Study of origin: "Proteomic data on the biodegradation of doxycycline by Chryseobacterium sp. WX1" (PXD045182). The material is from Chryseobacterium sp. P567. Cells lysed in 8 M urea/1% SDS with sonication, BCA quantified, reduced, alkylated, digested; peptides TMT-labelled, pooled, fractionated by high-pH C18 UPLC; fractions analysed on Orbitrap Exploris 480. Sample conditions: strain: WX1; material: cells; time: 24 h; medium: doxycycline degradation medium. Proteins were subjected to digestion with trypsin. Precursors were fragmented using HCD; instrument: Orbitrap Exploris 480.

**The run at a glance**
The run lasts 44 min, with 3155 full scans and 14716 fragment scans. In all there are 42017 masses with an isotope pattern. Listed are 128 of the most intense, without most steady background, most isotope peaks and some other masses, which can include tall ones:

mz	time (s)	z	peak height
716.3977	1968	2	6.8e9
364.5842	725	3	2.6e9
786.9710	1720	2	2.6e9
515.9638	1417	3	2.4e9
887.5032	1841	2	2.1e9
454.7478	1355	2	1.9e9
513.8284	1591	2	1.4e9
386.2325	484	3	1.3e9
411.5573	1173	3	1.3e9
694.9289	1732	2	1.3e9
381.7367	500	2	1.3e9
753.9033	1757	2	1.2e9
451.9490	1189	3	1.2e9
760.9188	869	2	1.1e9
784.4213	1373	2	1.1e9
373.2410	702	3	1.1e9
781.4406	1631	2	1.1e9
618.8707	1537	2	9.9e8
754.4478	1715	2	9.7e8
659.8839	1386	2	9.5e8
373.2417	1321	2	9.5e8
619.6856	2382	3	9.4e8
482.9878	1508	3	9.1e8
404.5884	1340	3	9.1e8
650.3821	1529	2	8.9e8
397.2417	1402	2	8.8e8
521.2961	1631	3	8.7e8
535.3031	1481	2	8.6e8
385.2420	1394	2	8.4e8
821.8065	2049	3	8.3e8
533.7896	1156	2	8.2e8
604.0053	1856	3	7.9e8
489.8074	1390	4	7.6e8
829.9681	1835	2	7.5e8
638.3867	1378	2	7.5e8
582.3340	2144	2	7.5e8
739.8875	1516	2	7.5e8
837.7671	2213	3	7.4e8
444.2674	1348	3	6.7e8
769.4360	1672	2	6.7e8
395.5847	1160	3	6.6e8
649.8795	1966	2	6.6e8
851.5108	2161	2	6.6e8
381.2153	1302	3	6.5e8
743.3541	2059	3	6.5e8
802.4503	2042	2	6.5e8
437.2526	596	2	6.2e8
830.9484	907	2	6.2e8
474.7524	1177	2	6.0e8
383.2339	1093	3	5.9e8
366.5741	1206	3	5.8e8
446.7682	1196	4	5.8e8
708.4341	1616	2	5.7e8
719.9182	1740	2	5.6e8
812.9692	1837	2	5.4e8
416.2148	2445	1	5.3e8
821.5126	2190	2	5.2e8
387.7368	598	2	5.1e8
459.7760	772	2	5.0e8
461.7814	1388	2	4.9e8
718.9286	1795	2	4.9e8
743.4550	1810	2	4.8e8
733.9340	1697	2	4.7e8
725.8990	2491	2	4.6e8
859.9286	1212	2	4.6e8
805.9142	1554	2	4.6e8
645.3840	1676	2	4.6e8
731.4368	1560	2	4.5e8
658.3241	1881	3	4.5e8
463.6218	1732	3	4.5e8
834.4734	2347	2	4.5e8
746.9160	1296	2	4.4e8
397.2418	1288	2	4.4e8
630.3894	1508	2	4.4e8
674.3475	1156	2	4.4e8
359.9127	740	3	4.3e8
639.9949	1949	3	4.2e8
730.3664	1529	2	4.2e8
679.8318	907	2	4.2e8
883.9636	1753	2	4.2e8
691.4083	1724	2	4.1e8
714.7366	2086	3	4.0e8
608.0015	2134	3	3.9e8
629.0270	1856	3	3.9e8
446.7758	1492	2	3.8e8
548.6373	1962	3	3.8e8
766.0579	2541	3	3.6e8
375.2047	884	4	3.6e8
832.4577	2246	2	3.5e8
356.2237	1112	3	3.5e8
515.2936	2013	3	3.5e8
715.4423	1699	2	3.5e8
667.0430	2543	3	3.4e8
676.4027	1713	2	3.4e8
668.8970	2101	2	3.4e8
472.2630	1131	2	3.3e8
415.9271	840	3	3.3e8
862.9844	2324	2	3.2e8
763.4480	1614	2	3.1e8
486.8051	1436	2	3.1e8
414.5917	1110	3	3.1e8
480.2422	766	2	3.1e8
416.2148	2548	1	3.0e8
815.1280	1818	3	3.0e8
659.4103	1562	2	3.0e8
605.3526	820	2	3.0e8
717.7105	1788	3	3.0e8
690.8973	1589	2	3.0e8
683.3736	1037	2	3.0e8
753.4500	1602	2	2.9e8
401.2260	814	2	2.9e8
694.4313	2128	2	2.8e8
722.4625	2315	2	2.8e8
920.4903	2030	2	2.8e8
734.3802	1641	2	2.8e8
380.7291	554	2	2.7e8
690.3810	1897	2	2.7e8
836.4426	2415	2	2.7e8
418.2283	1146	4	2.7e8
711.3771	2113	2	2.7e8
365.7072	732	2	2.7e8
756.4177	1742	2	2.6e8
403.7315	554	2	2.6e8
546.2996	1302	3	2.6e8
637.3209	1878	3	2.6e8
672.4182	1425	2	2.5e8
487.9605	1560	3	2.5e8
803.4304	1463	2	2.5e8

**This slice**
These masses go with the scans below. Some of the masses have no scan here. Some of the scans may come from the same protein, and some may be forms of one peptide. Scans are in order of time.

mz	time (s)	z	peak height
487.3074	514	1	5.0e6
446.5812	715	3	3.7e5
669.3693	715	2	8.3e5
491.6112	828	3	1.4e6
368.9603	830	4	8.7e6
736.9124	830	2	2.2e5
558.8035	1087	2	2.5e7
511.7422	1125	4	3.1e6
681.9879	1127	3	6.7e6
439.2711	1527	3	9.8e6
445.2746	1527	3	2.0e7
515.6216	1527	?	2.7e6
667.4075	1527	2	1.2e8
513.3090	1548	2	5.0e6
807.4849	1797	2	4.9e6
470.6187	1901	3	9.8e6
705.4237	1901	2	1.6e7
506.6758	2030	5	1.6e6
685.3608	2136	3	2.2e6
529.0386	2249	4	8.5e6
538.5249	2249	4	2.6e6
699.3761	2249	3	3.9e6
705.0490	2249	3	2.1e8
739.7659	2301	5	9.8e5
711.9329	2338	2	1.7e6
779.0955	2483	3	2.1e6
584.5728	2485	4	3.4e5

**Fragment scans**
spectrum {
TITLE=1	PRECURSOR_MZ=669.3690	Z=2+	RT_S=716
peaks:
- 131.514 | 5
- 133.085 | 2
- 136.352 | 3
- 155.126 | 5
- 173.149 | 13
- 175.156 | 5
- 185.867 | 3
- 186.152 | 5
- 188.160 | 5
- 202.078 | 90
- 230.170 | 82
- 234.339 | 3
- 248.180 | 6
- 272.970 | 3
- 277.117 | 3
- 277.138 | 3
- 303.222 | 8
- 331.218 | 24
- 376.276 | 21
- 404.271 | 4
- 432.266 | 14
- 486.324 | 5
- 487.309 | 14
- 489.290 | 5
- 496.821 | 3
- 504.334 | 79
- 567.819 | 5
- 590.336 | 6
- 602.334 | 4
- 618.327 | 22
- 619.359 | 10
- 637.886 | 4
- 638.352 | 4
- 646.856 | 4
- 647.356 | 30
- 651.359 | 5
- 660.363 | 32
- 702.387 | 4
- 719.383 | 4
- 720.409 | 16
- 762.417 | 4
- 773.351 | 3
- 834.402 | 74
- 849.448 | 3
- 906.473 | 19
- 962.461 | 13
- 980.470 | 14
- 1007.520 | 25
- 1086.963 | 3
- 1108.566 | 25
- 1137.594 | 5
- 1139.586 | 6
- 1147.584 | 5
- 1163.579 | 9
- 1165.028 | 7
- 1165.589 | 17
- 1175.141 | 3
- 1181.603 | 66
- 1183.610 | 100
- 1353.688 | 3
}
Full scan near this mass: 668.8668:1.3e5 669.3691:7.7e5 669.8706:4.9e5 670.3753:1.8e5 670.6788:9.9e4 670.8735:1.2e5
What it could be:
1. (tmt)-TTGETDQK(tmt)	99%
From: Efflux RND transporter periplasmic adaptor subunit (EG352_11160, A0AAD1DUX8, Chryseobacterium indologenes)
Fragment ions: 230.170 cleaved tag | 504.334 y2 | 834.402 b6 | 660.363 precursor-H2O++ | 1007.520 y7 | 331.218 b1 | 618.327 b4 | 376.276 y1 | 906.473 y6 | 720.409 y4 | 432.266 b2 | 487.309 y2-NH3 | 962.461 b7 | 619.359 y3 | 303.222 a1 | 590.336 a4 | 486.324 y2-H2O | 489.290 b3 | 404.271 a2 | 719.383 b5 | 602.334 y3-NH3 | 849.448 y5

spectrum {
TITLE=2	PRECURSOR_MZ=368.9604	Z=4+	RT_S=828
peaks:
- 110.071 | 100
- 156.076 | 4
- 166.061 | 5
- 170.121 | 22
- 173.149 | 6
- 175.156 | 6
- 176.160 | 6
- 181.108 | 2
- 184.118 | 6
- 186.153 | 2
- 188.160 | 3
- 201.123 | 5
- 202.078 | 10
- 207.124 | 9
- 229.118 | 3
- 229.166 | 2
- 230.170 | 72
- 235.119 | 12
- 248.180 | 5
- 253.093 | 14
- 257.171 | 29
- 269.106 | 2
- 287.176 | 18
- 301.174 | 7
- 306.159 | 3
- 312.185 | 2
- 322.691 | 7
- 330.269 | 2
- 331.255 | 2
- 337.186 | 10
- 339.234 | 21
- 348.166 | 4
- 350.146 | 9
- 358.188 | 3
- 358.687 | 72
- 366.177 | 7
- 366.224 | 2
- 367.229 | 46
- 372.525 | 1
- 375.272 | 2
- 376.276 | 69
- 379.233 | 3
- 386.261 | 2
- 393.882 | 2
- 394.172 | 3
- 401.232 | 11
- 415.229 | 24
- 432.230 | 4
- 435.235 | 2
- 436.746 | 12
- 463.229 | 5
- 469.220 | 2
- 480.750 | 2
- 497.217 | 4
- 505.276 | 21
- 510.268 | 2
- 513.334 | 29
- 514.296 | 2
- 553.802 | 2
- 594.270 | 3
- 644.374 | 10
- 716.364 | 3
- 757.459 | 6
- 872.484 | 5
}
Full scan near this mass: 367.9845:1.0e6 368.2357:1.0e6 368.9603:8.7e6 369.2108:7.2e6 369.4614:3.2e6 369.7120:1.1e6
What it could be:
1. (tmt)-HPHDLMHK(tmt)	99%
From: DNA alkylation repair protein (AOB46_08795, A0A0N0IWX7, Chryseobacterium indologenes)
Fragment ions: 110.071 imm(H) | 230.170 cleaved tag | 358.687 b4++ | 376.276 y1 | 367.229 b1 | 257.171 y2++ | 513.334 y2 | 415.229 b5++ | 339.234 a1 | 505.276 y6++ | 253.093 internal HD | 235.119 internal PH | 436.746 y5++ | 644.374 y3 | 337.186 y6+++ | 350.146 internal PHD | 207.124 internal PH-CO | 301.174 b3++ | 322.691 y3++ | 366.177 internal HDL | 184.118 b1++ | 757.459 y4 | 201.123 internal DL-CO | 872.484 y5 | 463.229 internal PHDL | 497.217 internal HDLM | 379.233 y4++ | 229.118 internal DL | 716.364 b4 | 594.270 internal PHDLM | 553.802 y7++ | 269.106 internal MH | 480.750 b6++

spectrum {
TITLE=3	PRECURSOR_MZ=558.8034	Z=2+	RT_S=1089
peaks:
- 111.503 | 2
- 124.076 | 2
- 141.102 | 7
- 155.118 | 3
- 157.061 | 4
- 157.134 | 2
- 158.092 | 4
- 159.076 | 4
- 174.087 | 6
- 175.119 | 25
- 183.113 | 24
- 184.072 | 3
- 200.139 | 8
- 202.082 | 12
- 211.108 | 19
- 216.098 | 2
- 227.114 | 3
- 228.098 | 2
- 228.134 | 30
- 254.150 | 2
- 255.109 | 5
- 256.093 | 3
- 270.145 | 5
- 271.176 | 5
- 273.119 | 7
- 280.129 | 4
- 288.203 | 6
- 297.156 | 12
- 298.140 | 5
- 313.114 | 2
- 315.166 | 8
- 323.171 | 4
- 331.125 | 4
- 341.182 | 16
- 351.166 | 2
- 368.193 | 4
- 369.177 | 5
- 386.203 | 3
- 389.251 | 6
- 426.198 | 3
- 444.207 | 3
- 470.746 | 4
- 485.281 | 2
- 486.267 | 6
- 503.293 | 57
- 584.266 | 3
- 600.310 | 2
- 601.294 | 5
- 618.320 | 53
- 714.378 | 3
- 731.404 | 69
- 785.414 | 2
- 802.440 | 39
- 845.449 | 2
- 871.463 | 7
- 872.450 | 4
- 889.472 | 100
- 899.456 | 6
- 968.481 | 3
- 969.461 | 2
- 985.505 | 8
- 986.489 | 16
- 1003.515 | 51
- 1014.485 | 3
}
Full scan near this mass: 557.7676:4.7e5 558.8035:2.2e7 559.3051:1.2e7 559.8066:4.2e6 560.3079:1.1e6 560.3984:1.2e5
What it could be:
1. INSALDNTLR	99%
From: Type IX secretion system outer membrane channel protein PorV (porV, A0A411DIV8, Chryseobacterium indologenes)
Fragment ions: 889.472 y8 | 731.404 y6 | 503.293 y4 | 618.320 y5 | 1003.515 y9 | 802.440 y7 | 228.134 b2 | 175.119 y1 | 211.108 b2-NH3 | 986.489 y9-NH3 | 297.156 b3-H2O | 202.082 internal NS | 200.139 a2 | 315.166 b3 | 985.505 y9-H2O | 273.119 internal NSA | 871.463 y8-H2O | 389.251 y3 | 174.087 internal NS-CO | 288.203 y2 | 486.267 y4-NH3 | 298.140 b3-NH3 | 601.294 y5-NH3 | 369.177 b4-NH3 | 271.176 y2-NH3 | 255.109 internal NSA-H2O | 872.450 y8-NH3 | 158.092 y1-NH3 | 368.193 b4-H2O | 159.076 internal SA | 331.125 internal DNT | 714.378 y6-NH3 | 184.072 internal NS-H2O | 444.207 internal LDNT | 386.203 b4 | 600.310 y5-H2O | 216.098 internal NT | 313.114 internal DNT-H2O | 785.414 y7-NH3 | 485.281 y4-H2O

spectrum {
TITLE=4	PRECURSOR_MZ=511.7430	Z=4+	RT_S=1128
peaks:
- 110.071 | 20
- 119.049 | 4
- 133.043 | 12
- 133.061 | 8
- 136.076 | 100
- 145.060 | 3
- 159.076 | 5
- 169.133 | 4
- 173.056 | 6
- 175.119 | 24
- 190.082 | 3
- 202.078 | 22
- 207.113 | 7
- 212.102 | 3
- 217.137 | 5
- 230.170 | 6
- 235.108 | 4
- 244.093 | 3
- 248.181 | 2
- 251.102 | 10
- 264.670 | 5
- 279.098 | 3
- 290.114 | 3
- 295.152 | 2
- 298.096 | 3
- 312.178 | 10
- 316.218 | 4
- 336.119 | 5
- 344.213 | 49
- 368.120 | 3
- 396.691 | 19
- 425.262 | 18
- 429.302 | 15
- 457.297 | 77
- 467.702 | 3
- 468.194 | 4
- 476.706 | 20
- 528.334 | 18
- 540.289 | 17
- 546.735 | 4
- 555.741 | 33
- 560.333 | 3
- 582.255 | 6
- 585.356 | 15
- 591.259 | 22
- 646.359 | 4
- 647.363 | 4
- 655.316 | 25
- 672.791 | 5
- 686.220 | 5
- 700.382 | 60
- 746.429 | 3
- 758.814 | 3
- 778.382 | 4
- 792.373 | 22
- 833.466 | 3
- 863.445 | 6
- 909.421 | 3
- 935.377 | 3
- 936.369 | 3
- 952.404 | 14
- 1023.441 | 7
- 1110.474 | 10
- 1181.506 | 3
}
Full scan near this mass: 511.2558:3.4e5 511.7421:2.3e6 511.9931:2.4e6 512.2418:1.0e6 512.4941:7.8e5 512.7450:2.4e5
What it could be:
1. (tmt)-NLAGDYASAC(cam)HDDIHR	99%
From: 3'-phosphate/5'-hydroxy nucleic acid ligase (EU348_13455, A0A411DPA7, Chryseobacterium indologenes)
Fragment ions: 136.076 imm(Y) | 457.297 b2 | 700.382 b5 | 344.213 b1 | 555.741 y9++ | 655.316 y5 | 175.119 y1 | 792.373 y6 | 591.259 y10++ | 476.706 y7++ | 110.071 imm(H) | 396.691 y6++ | 528.334 b3 | 425.262 y3 | 540.289 y4 | 429.302 a2 | 585.356 b4 | 952.404 y7 | 133.043 imm(C(cam)) | 312.178 y2 | 251.102 internal DY-CO | 1110.474 y9 | 1023.441 y8 | 207.113 internal YA-CO | 173.056 internal GD | 230.170 cleaved tag | 582.255 y10-H2O++ | 863.445 b6 | 672.791 y11++ | 159.076 internal AS | 336.119 internal GDY | 235.108 internal YA | 316.218 a1 | 546.735 y9-H2O++ | 468.194 y7-NH3++ | 758.814 y13++ | 368.120 internal HDD | 145.060 internal GD-CO | 298.096 internal C(cam)H | 935.377 y7-NH3 | 244.093 internal AGD | 279.098 internal DY | 467.702 y7-H2O++ | 1181.506 y10 | 295.152 y2-NH3

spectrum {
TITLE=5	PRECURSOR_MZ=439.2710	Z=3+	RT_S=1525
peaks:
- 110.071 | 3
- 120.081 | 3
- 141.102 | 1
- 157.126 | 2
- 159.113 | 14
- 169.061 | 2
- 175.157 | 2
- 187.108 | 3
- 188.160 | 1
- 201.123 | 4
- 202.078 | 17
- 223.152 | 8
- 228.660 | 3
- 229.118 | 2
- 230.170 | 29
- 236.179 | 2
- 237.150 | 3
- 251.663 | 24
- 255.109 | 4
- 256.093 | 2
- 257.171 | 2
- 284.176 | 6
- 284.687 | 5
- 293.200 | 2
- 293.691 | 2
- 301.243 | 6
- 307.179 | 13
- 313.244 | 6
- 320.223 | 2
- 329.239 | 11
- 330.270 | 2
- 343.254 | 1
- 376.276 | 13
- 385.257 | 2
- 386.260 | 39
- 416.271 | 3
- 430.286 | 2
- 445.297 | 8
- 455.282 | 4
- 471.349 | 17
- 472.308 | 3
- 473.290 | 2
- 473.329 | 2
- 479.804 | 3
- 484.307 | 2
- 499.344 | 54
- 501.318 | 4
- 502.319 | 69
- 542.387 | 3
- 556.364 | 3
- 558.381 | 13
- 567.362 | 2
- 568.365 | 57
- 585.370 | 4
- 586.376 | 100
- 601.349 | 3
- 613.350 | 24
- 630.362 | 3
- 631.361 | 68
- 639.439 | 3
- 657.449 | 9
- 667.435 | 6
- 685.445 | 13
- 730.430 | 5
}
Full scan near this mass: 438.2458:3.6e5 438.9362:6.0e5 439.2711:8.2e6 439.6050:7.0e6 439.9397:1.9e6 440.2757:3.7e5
What it could be:
1. (tmt)-VGISVEGS(-h2o)K(tmt)	90%
From: Type IX secretion system outer membrane channel protein PorV (porV, A0A411DIV8, Chryseobacterium indologenes)
Fragment ions: 586.376 b4 | 502.319 y3 | 631.361 y4 | 568.365 b4-H2O | 499.344 b3 | 386.260 b2 | 230.170 cleaved tag | 251.663 y3++ | 613.350 y4-H2O | 471.349 a3 | 159.113 internal SV-CO | 685.445 b5 | 558.381 a4 | 307.179 y4-H2O++ | 376.276 y1 | 329.239 b1 | 657.449 a5 | 445.297 y2 | 223.152 y2++ | 667.435 b5-H2O | 301.243 a1 | 730.430 y5 | 201.123 internal IS | 187.108 internal SV | 484.307 y3-H2O | 229.118 internal VE | 256.093 internal EGS(-h2o)

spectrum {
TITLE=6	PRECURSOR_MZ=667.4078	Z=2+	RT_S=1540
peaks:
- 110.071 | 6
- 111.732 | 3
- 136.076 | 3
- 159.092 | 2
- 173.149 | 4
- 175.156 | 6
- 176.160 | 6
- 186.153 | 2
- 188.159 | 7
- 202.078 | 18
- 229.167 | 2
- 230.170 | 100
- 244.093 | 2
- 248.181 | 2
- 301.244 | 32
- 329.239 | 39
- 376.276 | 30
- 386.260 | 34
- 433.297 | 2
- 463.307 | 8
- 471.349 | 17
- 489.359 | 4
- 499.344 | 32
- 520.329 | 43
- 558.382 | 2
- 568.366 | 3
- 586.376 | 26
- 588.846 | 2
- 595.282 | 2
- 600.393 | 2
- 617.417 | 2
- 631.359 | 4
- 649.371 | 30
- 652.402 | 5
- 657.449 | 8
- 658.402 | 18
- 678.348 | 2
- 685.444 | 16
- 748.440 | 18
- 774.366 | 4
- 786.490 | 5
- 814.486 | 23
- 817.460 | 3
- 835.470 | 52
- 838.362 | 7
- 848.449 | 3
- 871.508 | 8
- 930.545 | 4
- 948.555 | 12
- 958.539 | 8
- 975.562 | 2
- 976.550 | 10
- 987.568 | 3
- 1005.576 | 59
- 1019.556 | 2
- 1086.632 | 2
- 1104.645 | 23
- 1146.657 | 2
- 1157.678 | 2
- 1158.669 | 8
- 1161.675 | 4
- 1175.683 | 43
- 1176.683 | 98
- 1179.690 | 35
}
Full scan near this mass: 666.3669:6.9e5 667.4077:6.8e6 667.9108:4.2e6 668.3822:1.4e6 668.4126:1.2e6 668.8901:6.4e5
Relative to scan 5, this peptide measures about 18.01 Da heavier. Recurring here: that scan's b1, b2, b3, b4, b5 and y1. Moved by the same mass: that scan's y2 to 463.307, y3 to 520.329, y4 to 649.371, y5 to 748.440.
What it could be:
1. (tmt)-VGISVEGSK(tmt)	99%
From: Type IX secretion system outer membrane channel protein PorV (porV, A0A411DIV8, Chryseobacterium indologenes)
Fragment ions: 230.170 cleaved tag | 1005.576 y8 | 835.470 y6 | 520.329 y3 | 329.239 b1 | 386.260 b2 | 499.344 b3 | 301.244 a1 | 649.371 y4 | 376.276 y1 | 586.376 b4 | 814.486 b6 | 748.440 y5 | 658.402 precursor-H2O++ | 471.349 a3 | 685.444 b5 | 948.555 y7 | 958.539 b8 | 657.449 a5 | 463.307 y2 | 871.508 b7 | 786.490 a6 | 930.545 y7-H2O | 631.359 y4-H2O | 817.460 y6-H2O | 987.568 y8-H2O | 568.366 b4-H2O | 558.382 a4

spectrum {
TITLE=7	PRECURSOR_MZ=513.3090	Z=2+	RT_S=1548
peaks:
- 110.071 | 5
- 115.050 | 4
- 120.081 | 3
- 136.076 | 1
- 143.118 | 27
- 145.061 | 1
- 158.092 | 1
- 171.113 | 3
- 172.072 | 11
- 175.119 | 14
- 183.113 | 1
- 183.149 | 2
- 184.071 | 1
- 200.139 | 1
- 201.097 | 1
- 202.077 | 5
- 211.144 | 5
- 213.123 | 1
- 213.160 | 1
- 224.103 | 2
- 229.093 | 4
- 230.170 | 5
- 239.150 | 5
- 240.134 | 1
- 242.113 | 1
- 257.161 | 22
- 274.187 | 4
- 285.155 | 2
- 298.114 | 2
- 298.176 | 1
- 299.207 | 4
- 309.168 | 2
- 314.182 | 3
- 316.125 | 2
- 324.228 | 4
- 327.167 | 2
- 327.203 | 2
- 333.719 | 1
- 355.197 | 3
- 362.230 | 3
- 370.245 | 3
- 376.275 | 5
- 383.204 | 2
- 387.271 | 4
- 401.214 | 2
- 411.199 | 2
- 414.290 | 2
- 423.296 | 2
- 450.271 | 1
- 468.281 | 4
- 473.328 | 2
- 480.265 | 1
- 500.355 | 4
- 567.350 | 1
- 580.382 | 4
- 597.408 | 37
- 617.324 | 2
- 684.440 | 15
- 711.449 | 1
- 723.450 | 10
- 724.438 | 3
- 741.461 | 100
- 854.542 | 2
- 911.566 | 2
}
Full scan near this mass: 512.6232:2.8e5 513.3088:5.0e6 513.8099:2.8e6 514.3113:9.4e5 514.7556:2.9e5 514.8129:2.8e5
What it could be:
1. GGGIGSPLIVR	99%
From: Efflux RND transporter periplasmic adaptor subunit (EG352_11160, A0AAD1DUX8, Chryseobacterium indologenes)
Fragment ions: 741.461 y7 | 597.408 y5 | 143.118 internal GI-CO | 257.161 y2-NH3 | 684.440 y6 | 175.119 y1 | 172.072 b3 | 723.450 y7-H2O | 211.144 internal PL | 324.228 internal PLI | 115.050 b2 | 580.382 y5-NH3 | 299.207 y5++ | 274.187 y2 | 500.355 y4 | 387.271 y3 | 171.113 internal GI | 355.197 internal IGSP | 370.245 y3-NH3 | 724.438 y7-NH3 | 362.230 y7-H2O++ | 411.199 b6-H2O | 183.149 internal PL-CO | 854.542 y8 | 911.566 y9 | 224.103 internal GSP-H2O | 423.296 internal PLIV | 285.155 b4 | 213.160 internal IV | 158.092 y1-NH3 | 333.719 y6-H2O++ | 298.176 internal SPL | 145.061 internal GS | 242.113 internal GSP

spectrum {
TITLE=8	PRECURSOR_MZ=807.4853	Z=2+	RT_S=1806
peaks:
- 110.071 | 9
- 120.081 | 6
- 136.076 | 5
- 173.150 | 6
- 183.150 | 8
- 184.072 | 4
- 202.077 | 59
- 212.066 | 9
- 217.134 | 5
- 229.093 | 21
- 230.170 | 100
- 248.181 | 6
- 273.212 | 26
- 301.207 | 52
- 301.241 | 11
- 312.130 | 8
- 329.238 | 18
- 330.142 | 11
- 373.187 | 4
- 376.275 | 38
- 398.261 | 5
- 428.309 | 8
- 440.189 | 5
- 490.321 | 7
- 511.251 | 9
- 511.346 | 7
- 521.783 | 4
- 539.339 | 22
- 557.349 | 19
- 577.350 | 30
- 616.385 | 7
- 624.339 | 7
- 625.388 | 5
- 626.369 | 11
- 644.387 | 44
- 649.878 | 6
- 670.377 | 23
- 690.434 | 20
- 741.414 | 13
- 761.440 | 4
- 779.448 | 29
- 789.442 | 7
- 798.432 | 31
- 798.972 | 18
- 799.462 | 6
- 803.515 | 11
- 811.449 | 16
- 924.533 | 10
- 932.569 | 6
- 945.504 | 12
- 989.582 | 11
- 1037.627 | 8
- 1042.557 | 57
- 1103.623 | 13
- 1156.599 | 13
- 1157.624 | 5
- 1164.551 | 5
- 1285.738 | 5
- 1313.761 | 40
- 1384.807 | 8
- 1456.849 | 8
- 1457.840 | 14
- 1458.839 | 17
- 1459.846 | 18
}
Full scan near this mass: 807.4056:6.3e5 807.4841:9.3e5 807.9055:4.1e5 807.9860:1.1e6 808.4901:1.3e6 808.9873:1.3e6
What it could be:
1. (tmt)-APINGEIISNK(tmt)	99%
From: Efflux RND transporter periplasmic adaptor subunit (EG352_11160, A0AAD1DUX8, Chryseobacterium indologenes)
Fragment ions: 230.170 cleaved tag | 301.207 b1 | 1313.761 y10 | 376.275 y1 | 577.350 y3 | 273.212 a1 | 690.434 y4 | 798.972 precursor-NH3++ | 811.449 b6 | 1103.623 y8 | 989.582 y7 | 803.515 y5 | 924.533 b7 | 511.251 internal PINGE | 1037.627 b8 | 490.321 y2 | 624.339 internal PINGEI | 511.346 b3 | 932.569 y6 | 398.261 b2 | 625.388 b4

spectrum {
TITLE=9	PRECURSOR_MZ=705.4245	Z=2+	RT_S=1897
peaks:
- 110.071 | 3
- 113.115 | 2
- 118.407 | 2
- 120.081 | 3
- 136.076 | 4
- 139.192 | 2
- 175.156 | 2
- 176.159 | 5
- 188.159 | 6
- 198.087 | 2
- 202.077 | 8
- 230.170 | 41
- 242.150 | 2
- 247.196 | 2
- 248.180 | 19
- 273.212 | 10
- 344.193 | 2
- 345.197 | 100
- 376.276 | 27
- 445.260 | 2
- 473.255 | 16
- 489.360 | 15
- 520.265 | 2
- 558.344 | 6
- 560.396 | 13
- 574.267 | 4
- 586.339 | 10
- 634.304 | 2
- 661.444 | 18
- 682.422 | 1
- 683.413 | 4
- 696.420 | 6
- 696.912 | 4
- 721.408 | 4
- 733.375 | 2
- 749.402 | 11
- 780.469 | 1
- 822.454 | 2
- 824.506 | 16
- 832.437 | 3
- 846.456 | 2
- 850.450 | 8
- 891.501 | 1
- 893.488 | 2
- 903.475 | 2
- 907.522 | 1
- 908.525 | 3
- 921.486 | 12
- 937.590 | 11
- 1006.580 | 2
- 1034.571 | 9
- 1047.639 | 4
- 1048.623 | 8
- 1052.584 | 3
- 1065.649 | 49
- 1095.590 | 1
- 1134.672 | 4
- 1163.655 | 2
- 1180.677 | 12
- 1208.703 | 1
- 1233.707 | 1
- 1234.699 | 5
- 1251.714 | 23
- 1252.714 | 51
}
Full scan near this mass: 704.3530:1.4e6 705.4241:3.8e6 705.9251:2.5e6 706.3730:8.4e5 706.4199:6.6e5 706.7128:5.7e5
What it could be:
1. (tmt)-N(deam)QLYTALK(tmt)	99%
From: 3'-phosphate/5'-hydroxy nucleic acid ligase (EU348_13455, A0A411DPA7, Chryseobacterium indologenes)
Fragment ions: 345.197 b1 | 1065.649 y7 | 230.170 cleaved tag | 376.276 y1 | 661.444 y4 | 824.506 y5 | 473.255 b2 | 489.360 y2 | 560.396 y3 | 921.486 b6 | 749.402 b4 | 937.590 y6 | 586.339 b3 | 1034.571 b7 | 1048.623 y7-NH3 | 850.450 b5 | 696.420 precursor-H2O++ | 558.344 a3 | 696.912 precursor-NH3++ | 1047.639 y7-H2O | 721.408 a4 | 136.076 imm(Y) | 832.437 b5-H2O | 903.475 b6-H2O | 893.488 a6 | 1006.580 a7 | 822.454 a5 | 445.260 a2 | 242.150 internal QL

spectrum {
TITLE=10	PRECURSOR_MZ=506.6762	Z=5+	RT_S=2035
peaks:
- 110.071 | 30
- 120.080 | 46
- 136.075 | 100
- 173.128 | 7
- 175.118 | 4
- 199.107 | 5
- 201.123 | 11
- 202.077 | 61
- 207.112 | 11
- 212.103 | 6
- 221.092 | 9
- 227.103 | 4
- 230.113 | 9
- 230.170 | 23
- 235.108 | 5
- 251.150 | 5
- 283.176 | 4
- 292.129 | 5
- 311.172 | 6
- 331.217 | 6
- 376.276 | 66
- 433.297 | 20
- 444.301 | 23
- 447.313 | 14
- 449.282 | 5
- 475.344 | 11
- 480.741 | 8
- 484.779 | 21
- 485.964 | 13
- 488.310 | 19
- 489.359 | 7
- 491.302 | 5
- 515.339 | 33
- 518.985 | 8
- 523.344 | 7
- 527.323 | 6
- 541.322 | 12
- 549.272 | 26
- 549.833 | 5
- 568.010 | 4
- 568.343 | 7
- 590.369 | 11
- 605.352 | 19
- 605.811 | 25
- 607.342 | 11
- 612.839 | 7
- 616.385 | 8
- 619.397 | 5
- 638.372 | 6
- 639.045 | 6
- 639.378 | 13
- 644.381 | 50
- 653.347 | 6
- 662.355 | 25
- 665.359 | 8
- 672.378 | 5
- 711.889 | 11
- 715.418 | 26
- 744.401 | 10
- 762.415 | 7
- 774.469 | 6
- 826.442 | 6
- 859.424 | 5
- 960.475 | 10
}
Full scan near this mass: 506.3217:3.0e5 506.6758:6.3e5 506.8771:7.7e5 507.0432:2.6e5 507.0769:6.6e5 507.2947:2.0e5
What it could be:
1. (tmt)-K(tmt)YFESSEYASQIDFK(tmt)	35%
From: O-methyltransferase (EU348_01865, A0A411DHW4, Chryseobacterium indologenes), if the peptide is right
Fragment ions: 136.075 imm(Y) | 376.276 y1 | 120.080 imm(F) | 230.170 cleaved tag | 665.359 b7++ | 523.344 y2 | 311.172 y3-NH3++ | 638.372 y3 | 449.282 b3++

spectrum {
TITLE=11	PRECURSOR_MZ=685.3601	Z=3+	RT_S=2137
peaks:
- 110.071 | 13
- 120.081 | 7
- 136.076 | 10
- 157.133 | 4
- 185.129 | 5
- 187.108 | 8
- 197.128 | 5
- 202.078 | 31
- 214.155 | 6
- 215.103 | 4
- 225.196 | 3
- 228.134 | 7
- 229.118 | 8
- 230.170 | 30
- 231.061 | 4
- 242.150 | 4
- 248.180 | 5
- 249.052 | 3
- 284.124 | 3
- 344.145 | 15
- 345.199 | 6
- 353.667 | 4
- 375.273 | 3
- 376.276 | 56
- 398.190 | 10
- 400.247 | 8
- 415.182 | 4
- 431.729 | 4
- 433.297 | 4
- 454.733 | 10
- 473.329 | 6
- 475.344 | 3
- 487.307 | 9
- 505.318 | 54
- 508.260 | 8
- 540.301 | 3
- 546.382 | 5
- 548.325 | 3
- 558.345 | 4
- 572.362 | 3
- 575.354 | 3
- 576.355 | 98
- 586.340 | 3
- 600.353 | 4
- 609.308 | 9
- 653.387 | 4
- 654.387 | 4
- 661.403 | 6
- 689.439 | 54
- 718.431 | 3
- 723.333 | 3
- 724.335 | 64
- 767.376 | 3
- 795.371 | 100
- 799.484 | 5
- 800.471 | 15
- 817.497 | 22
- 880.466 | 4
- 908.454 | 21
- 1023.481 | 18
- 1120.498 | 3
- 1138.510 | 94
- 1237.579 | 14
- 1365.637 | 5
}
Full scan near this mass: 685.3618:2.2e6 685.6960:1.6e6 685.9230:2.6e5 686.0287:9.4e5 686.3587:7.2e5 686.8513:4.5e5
What it could be:
1. (tmt)-DYTDALN(deam)DVQLAEK(tmt)	99%
From: Efflux RND transporter periplasmic adaptor subunit (EG352_11160, A0AAD1DUX8, Chryseobacterium indologenes)
Fragment ions: 795.371 b5 | 576.355 y3 | 1138.510 b8 | 724.335 b4 | 376.276 y1 | 505.318 y2 | 689.439 y4 | 230.170 cleaved tag | 817.497 y5 | 908.454 b6 | 1023.481 b7 | 800.471 y5-NH3 | 344.145 internal LN(deam)D | 1237.579 b9 | 136.076 imm(Y) | 609.308 b3 | 487.307 y2-H2O | 229.118 internal LN(deam) | 400.247 y5-H2O++ | 187.108 internal DV-CO | 508.260 b2 | 228.134 internal VQ | 345.199 b1 | 214.155 internal QL-CO | 799.484 y5-H2O | 1365.637 b10 | 185.129 internal AL | 157.133 internal AL-CO | 231.061 internal N(deam)D | 558.345 y3-H2O | 415.182 internal DALN(deam) | 880.466 a6 | 242.150 internal QL | 215.103 internal DV | 1120.498 b8-H2O | 767.376 a5

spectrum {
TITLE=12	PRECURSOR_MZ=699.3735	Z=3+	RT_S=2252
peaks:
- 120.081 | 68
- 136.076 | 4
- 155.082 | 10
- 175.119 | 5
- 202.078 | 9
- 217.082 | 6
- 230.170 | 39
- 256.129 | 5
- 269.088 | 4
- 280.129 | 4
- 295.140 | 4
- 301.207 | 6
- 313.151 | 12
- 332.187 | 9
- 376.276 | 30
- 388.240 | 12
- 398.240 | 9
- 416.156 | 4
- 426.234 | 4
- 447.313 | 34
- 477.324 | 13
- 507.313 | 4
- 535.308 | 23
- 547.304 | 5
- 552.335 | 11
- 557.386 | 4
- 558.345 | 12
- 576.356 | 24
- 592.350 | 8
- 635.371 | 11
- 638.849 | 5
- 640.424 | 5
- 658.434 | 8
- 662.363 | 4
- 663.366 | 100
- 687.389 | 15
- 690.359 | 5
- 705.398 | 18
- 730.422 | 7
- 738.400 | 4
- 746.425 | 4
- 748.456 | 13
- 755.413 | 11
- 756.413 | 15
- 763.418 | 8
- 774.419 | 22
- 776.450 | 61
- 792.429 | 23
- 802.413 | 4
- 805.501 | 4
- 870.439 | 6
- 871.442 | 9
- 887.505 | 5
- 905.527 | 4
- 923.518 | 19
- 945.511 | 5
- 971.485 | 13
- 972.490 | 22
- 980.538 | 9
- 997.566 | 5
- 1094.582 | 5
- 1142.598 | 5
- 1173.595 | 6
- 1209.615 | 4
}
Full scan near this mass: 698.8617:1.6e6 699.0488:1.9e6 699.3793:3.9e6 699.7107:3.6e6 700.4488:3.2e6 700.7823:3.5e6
What it could be:
1. (tmt)-ASFQIFGNN(-nh3)ISEEAK(tmt)	70%
From: a variant or close relative of 3'-phosphate/5'-hydroxy nucleic acid ligase (EU348_13455, A0A411DPA7, Chryseobacterium indologenes), if the peptide is right
Fragment ions: 663.366 b4 | 120.081 imm(F) | 776.450 b5 | 230.170 cleaved tag | 447.313 y2 | 376.276 y1 | 576.356 y3 | 535.308 b3 | 792.429 y5 | 774.419 y5-H2O | 923.518 b6 | 705.398 y4 | 687.389 y4-H2O | 748.456 a5 | 558.345 y3-H2O | 388.240 b2 | 635.371 a4 | 980.538 b7 | 301.207 b1 | 1173.595 y9 | 217.082 internal SE | 887.505 y6-H2O | 1094.582 b8 | 507.313 a3 | 416.156 internal FGNN(-nh3) | 269.088 internal GNN(-nh3)

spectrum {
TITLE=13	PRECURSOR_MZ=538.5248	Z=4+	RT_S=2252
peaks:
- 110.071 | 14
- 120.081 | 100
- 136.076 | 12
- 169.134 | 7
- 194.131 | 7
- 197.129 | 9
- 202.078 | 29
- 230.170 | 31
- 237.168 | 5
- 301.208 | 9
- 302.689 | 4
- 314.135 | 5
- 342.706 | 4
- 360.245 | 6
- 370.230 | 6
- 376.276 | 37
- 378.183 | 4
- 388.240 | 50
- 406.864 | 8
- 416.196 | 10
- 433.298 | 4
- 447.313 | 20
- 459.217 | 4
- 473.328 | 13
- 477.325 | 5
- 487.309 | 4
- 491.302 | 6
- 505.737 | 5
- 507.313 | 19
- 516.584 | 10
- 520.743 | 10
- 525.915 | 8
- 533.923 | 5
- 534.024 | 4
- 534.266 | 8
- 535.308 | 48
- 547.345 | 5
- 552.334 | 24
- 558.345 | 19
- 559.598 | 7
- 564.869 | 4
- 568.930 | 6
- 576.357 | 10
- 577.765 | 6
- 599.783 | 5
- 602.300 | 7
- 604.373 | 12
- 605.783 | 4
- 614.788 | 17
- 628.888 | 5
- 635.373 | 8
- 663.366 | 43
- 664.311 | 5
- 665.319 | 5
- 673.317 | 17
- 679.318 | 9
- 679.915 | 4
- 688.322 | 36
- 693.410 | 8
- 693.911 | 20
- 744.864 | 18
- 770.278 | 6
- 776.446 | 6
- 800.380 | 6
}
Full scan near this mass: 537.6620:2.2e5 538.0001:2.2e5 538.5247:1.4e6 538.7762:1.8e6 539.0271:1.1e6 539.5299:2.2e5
What it could be:
1. (tmt)-ASFQIFGNNISEEAK(tmt) + a calcium ion in place of two protons (+37.947 Da) (site open)	90%
From: a variant or close relative of 3'-phosphate/5'-hydroxy nucleic acid ligase (EU348_13455, A0A411DPA7, Chryseobacterium indologenes)
Fragment ions: 120.081 imm(F) | 388.240 b2 | 535.308 b3 | 663.366 b4 | 376.276 y1 | 688.322 y10++ | 230.170 cleaved tag | 447.313 y2 | 507.313 a3 | 558.345 y3-H2O | 744.864 y11++ | 614.788 y9++ | 576.357 y3 | 520.743 y7-NH3++ | 301.208 b1 | 679.318 y10-H2O++ | 534.266 precursor-NH3++++ | 635.373 a4 | 370.230 b2-H2O | 800.380 y12-NH3++ | 360.245 a2 | 577.765 y8-NH3++ | 776.446 b5 | 605.783 y9-H2O++ | 534.024 precursor-H2O++++

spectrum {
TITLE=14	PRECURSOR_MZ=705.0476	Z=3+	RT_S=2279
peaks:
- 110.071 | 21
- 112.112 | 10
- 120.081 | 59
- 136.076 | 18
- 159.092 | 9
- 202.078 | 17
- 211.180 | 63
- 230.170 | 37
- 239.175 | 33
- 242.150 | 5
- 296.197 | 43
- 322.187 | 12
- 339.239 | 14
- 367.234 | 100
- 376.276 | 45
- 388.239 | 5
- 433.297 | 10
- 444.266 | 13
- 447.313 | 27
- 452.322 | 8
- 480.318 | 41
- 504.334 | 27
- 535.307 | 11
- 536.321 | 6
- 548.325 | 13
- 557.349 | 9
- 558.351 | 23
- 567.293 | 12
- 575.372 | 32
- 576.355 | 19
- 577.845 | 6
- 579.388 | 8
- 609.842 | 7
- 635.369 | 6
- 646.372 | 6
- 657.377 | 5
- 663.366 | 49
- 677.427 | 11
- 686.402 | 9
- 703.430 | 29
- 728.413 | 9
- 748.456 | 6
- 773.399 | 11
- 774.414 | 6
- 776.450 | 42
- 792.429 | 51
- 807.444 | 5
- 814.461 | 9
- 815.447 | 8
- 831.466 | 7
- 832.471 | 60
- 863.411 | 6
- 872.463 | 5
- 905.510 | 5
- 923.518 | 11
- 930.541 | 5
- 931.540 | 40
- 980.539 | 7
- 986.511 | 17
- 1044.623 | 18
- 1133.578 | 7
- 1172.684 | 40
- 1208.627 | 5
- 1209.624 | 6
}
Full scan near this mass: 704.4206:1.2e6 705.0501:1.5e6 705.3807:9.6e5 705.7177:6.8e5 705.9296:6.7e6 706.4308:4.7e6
Relative to scan 13, the neutral mass is about 37.95 Da lighter. Shared peaks include that scan's b2, b3, b4, b5, y1, y2 and y3.
What it could be:
1. (tmt)-ASFQIFGNNISEEAK(tmt)	99%
From: a variant or close relative of 3'-phosphate/5'-hydroxy nucleic acid ligase (EU348_13455, A0A411DPA7, Chryseobacterium indologenes)
Fragment ions: 120.081 imm(F) | 792.429 y5 | 663.366 b4 | 376.276 y1 | 776.450 b5 | 230.170 cleaved tag | 447.313 y2 | 576.355 y3 | 535.307 b3 | 923.518 b6 | 980.539 b7 | 748.456 a5 | 635.369 a4 | 774.414 y5-H2O | 1209.624 b9 isotope | 1208.627 b9 | 388.239 b2 | 905.510 y6

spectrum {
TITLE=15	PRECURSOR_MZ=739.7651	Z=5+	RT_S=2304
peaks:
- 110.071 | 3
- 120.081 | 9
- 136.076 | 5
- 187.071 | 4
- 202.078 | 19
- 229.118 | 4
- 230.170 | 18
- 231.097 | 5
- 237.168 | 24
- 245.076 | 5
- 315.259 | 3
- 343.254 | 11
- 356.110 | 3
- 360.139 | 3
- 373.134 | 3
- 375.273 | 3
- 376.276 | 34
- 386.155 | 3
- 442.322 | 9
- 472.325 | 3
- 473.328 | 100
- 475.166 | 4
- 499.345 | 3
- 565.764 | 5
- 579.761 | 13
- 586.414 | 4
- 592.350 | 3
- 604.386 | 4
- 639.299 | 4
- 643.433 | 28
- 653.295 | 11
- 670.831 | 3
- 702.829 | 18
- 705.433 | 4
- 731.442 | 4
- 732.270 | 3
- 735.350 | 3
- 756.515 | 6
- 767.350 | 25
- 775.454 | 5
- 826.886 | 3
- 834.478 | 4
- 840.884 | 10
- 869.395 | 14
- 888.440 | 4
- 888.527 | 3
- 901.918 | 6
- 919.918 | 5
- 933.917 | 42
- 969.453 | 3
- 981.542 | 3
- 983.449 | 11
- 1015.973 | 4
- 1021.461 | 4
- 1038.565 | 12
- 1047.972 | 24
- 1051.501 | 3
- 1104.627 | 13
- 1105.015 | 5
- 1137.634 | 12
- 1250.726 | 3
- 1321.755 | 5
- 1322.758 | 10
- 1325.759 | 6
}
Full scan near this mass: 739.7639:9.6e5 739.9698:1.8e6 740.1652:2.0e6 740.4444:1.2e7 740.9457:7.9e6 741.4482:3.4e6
What it could be:
1. (tmt)-QM(ox)GSSGGGNHFVEFGEVEITEEDEQIGLPK(tmt)	40%
2. (tmt)-QM(ox)GSSGGGNHFVEFGEVEITEEEDQIGLPK(tmt)	40%
3. (tmt)-Q(deam)MGTSGGGN(deam)HFVEFGEVEITEEDEQIGLPK(tmt)	5%
More than one sequence is compatible with the scan.
Fragment ions (best match): 473.328 y2 | 933.917 b16++ | 376.276 y1 | 643.433 y4 | 767.350 b13++ | 237.168 y2++ | 1047.972 b18++ | 230.170 cleaved tag | 702.829 b12++ | 869.395 b15++ | 579.761 b10++ | 653.295 b11++ | 983.449 b17++ | 840.884 b14++ | 120.081 imm(F) | 756.515 y5 | 245.076 internal ED | 231.097 internal TE | 229.118 internal VE | 586.414 y3 | 1021.461 b9 | 187.071 internal GE | 475.166 internal TEED | 110.071 imm(H) | 373.134 internal DEQ | 360.139 internal TEE

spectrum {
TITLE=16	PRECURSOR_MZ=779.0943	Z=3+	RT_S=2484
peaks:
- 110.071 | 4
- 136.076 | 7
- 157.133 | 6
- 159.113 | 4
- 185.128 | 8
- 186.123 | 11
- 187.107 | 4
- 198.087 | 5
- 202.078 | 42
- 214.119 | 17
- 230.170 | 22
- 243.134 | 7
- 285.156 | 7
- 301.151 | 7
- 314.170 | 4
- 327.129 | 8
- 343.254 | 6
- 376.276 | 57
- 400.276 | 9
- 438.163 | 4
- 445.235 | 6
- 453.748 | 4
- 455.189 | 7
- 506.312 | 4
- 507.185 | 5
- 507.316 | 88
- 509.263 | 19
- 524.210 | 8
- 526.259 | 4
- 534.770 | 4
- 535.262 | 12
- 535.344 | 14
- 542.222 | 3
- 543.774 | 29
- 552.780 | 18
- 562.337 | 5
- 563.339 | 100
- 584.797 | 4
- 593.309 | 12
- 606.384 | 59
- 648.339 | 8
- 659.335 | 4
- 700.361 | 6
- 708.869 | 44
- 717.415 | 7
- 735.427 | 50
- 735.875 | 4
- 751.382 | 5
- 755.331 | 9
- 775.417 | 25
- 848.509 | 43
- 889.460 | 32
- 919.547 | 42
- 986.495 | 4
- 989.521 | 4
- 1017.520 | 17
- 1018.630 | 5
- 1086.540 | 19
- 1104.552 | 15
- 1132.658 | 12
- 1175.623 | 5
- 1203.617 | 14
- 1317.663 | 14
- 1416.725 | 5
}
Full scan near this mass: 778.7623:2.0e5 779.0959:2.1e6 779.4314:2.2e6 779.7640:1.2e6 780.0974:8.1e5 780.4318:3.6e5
What it could be:
1. (tmt)-LGYPN(deam)NQSVNVALEVMK(tmt)	95%
From: 3'-phosphate/5'-hydroxy nucleic acid ligase (EU348_13455, A0A411DPA7, Chryseobacterium indologenes)
Fragment ions: 563.339 b3 | 507.316 y2 | 606.384 y3 | 376.276 y1 | 735.427 y4 | 848.509 y5 | 919.547 y6 | 889.460 b6 | 775.417 b5 | 230.170 cleaved tag | 1086.540 b8-H2O | 1017.520 b7 | 214.119 internal VN | 1104.552 b8 | 1317.663 b10 | 535.344 a3 | 1203.617 b9 | 1132.658 y8 | 186.123 internal VN-CO | 400.276 b2 | 327.129 internal PN(deam)N | 185.128 internal AL | 455.189 internal PN(deam)NQ | 136.076 imm(Y) | 717.415 y4-H2O | 285.156 internal NVA | 243.134 internal LE | 301.151 internal SVN | 343.254 b1 | 157.133 internal AL-CO | 1175.623 a9 | 1416.725 b11 | 187.107 internal SV | 159.113 internal SV-CO | 314.170 internal ALE | 989.521 a7 | 542.222 internal PN(deam)NQS

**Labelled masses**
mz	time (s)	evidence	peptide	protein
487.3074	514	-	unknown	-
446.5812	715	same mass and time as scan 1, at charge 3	(tmt)-TTGETDQK(tmt)	Efflux RND transporter periplasmic adaptor subunit (A0AAD1DUX8)
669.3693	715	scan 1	(tmt)-TTGETDQK(tmt)	Efflux RND transporter periplasmic adaptor subunit (A0AAD1DUX8)
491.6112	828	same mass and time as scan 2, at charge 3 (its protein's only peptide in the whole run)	(tmt)-HPHDLMHK(tmt)	DNA alkylation repair protein (A0A0N0IWX7) (rests on one peptide)
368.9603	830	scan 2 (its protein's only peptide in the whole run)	(tmt)-HPHDLMHK(tmt)	DNA alkylation repair protein (A0A0N0IWX7) (rests on one peptide)
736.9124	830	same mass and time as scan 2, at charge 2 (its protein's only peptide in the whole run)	(tmt)-HPHDLMHK(tmt)	DNA alkylation repair protein (A0A0N0IWX7) (rests on one peptide)
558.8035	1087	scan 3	INSALDNTLR	porV
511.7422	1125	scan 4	(tmt)-NLAGDYASAC(cam)HDDIHR	3'-phosphate/5'-hydroxy nucleic acid ligase (A0A411DPA7)
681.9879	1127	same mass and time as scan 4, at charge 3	(tmt)-NLAGDYASAC(cam)HDDIHR	3'-phosphate/5'-hydroxy nucleic acid ligase (A0A411DPA7)
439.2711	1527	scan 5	(tmt)-VGISVEGS(-h2o)K(tmt)	porV
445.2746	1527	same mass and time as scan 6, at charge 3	(tmt)-VGISVEGSK(tmt)	porV
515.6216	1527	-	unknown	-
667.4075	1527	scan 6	(tmt)-VGISVEGSK(tmt)	porV
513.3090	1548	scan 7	GGGIGSPLIVR	Efflux RND transporter periplasmic adaptor subunit (A0AAD1DUX8)
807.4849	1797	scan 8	(tmt)-APINGEIISNK(tmt)	Efflux RND transporter periplasmic adaptor subunit (A0AAD1DUX8)
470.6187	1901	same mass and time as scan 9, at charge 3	(tmt)-N(deam)QLYTALK(tmt)	3'-phosphate/5'-hydroxy nucleic acid ligase (A0A411DPA7)
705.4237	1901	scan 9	(tmt)-N(deam)QLYTALK(tmt)	3'-phosphate/5'-hydroxy nucleic acid ligase (A0A411DPA7)
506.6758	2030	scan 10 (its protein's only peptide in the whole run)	(tmt)-K(tmt)YFESSEYASQIDFK(tmt) (only a guess)	O-methyltransferase (A0A411DHW4), if the peptide is right (rests on one peptide)
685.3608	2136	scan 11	(tmt)-DYTDALN(deam)DVQLAEK(tmt)	Efflux RND transporter periplasmic adaptor subunit (A0AAD1DUX8)
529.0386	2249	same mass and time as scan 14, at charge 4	(tmt)-ASFQIFGNNISEEAK(tmt)	a variant or close relative of 3'-phosphate/5'-hydroxy nucleic acid ligase (A0A411DPA7)
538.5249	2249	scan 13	(tmt)-ASFQIFGNNISEEAK(tmt) with a calcium ion in place of two protons (+37.947 Da) (unlocalised)	a variant or close relative of 3'-phosphate/5'-hydroxy nucleic acid ligase (A0A411DPA7)
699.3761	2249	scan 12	(tmt)-ASFQIFGNN(-nh3)ISEEAK(tmt) (uncertain)	a variant or close relative of 3'-phosphate/5'-hydroxy nucleic acid ligase (A0A411DPA7), if the peptide is right
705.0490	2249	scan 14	(tmt)-ASFQIFGNNISEEAK(tmt)	a variant or close relative of 3'-phosphate/5'-hydroxy nucleic acid ligase (A0A411DPA7)
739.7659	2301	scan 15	(tmt)-QM(ox)GSSGGGNHFVEFGEVEITEEDEQIGLPK(tmt) (only a guess)	-
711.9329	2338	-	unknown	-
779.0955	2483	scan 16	(tmt)-LGYPN(deam)NQSVNVALEVMK(tmt)	3'-phosphate/5'-hydroxy nucleic acid ligase (A0A411DPA7)
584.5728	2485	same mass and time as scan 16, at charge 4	(tmt)-LGYPN(deam)NQSVNVALEVMK(tmt)	3'-phosphate/5'-hydroxy nucleic acid ligase (A0A411DPA7)

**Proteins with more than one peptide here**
- Scans 1, 7, 8 and 11: 4 peptides of Efflux RND transporter periplasmic adaptor subunit (EG352_11160, A0AAD1DUX8, Chryseobacterium indologenes). These scans cover residues 118-131, 178-199 and 334-341 of its 367 residues.
- Scans 3, 5 and 6: 2 peptides of Type IX secretion system outer membrane channel protein PorV (porV, A0A411DIV8, Chryseobacterium indologenes). These scans cover residues 256-264 and 362-371 of its 387 residues.
- Scans 4, 9, 13, 14 and 16: 4 peptides of 3'-phosphate/5'-hydroxy nucleic acid ligase (EU348_13455, A0A411DPA7, Chryseobacterium indologenes) or of its close relatives. Scan 12 may belong here too.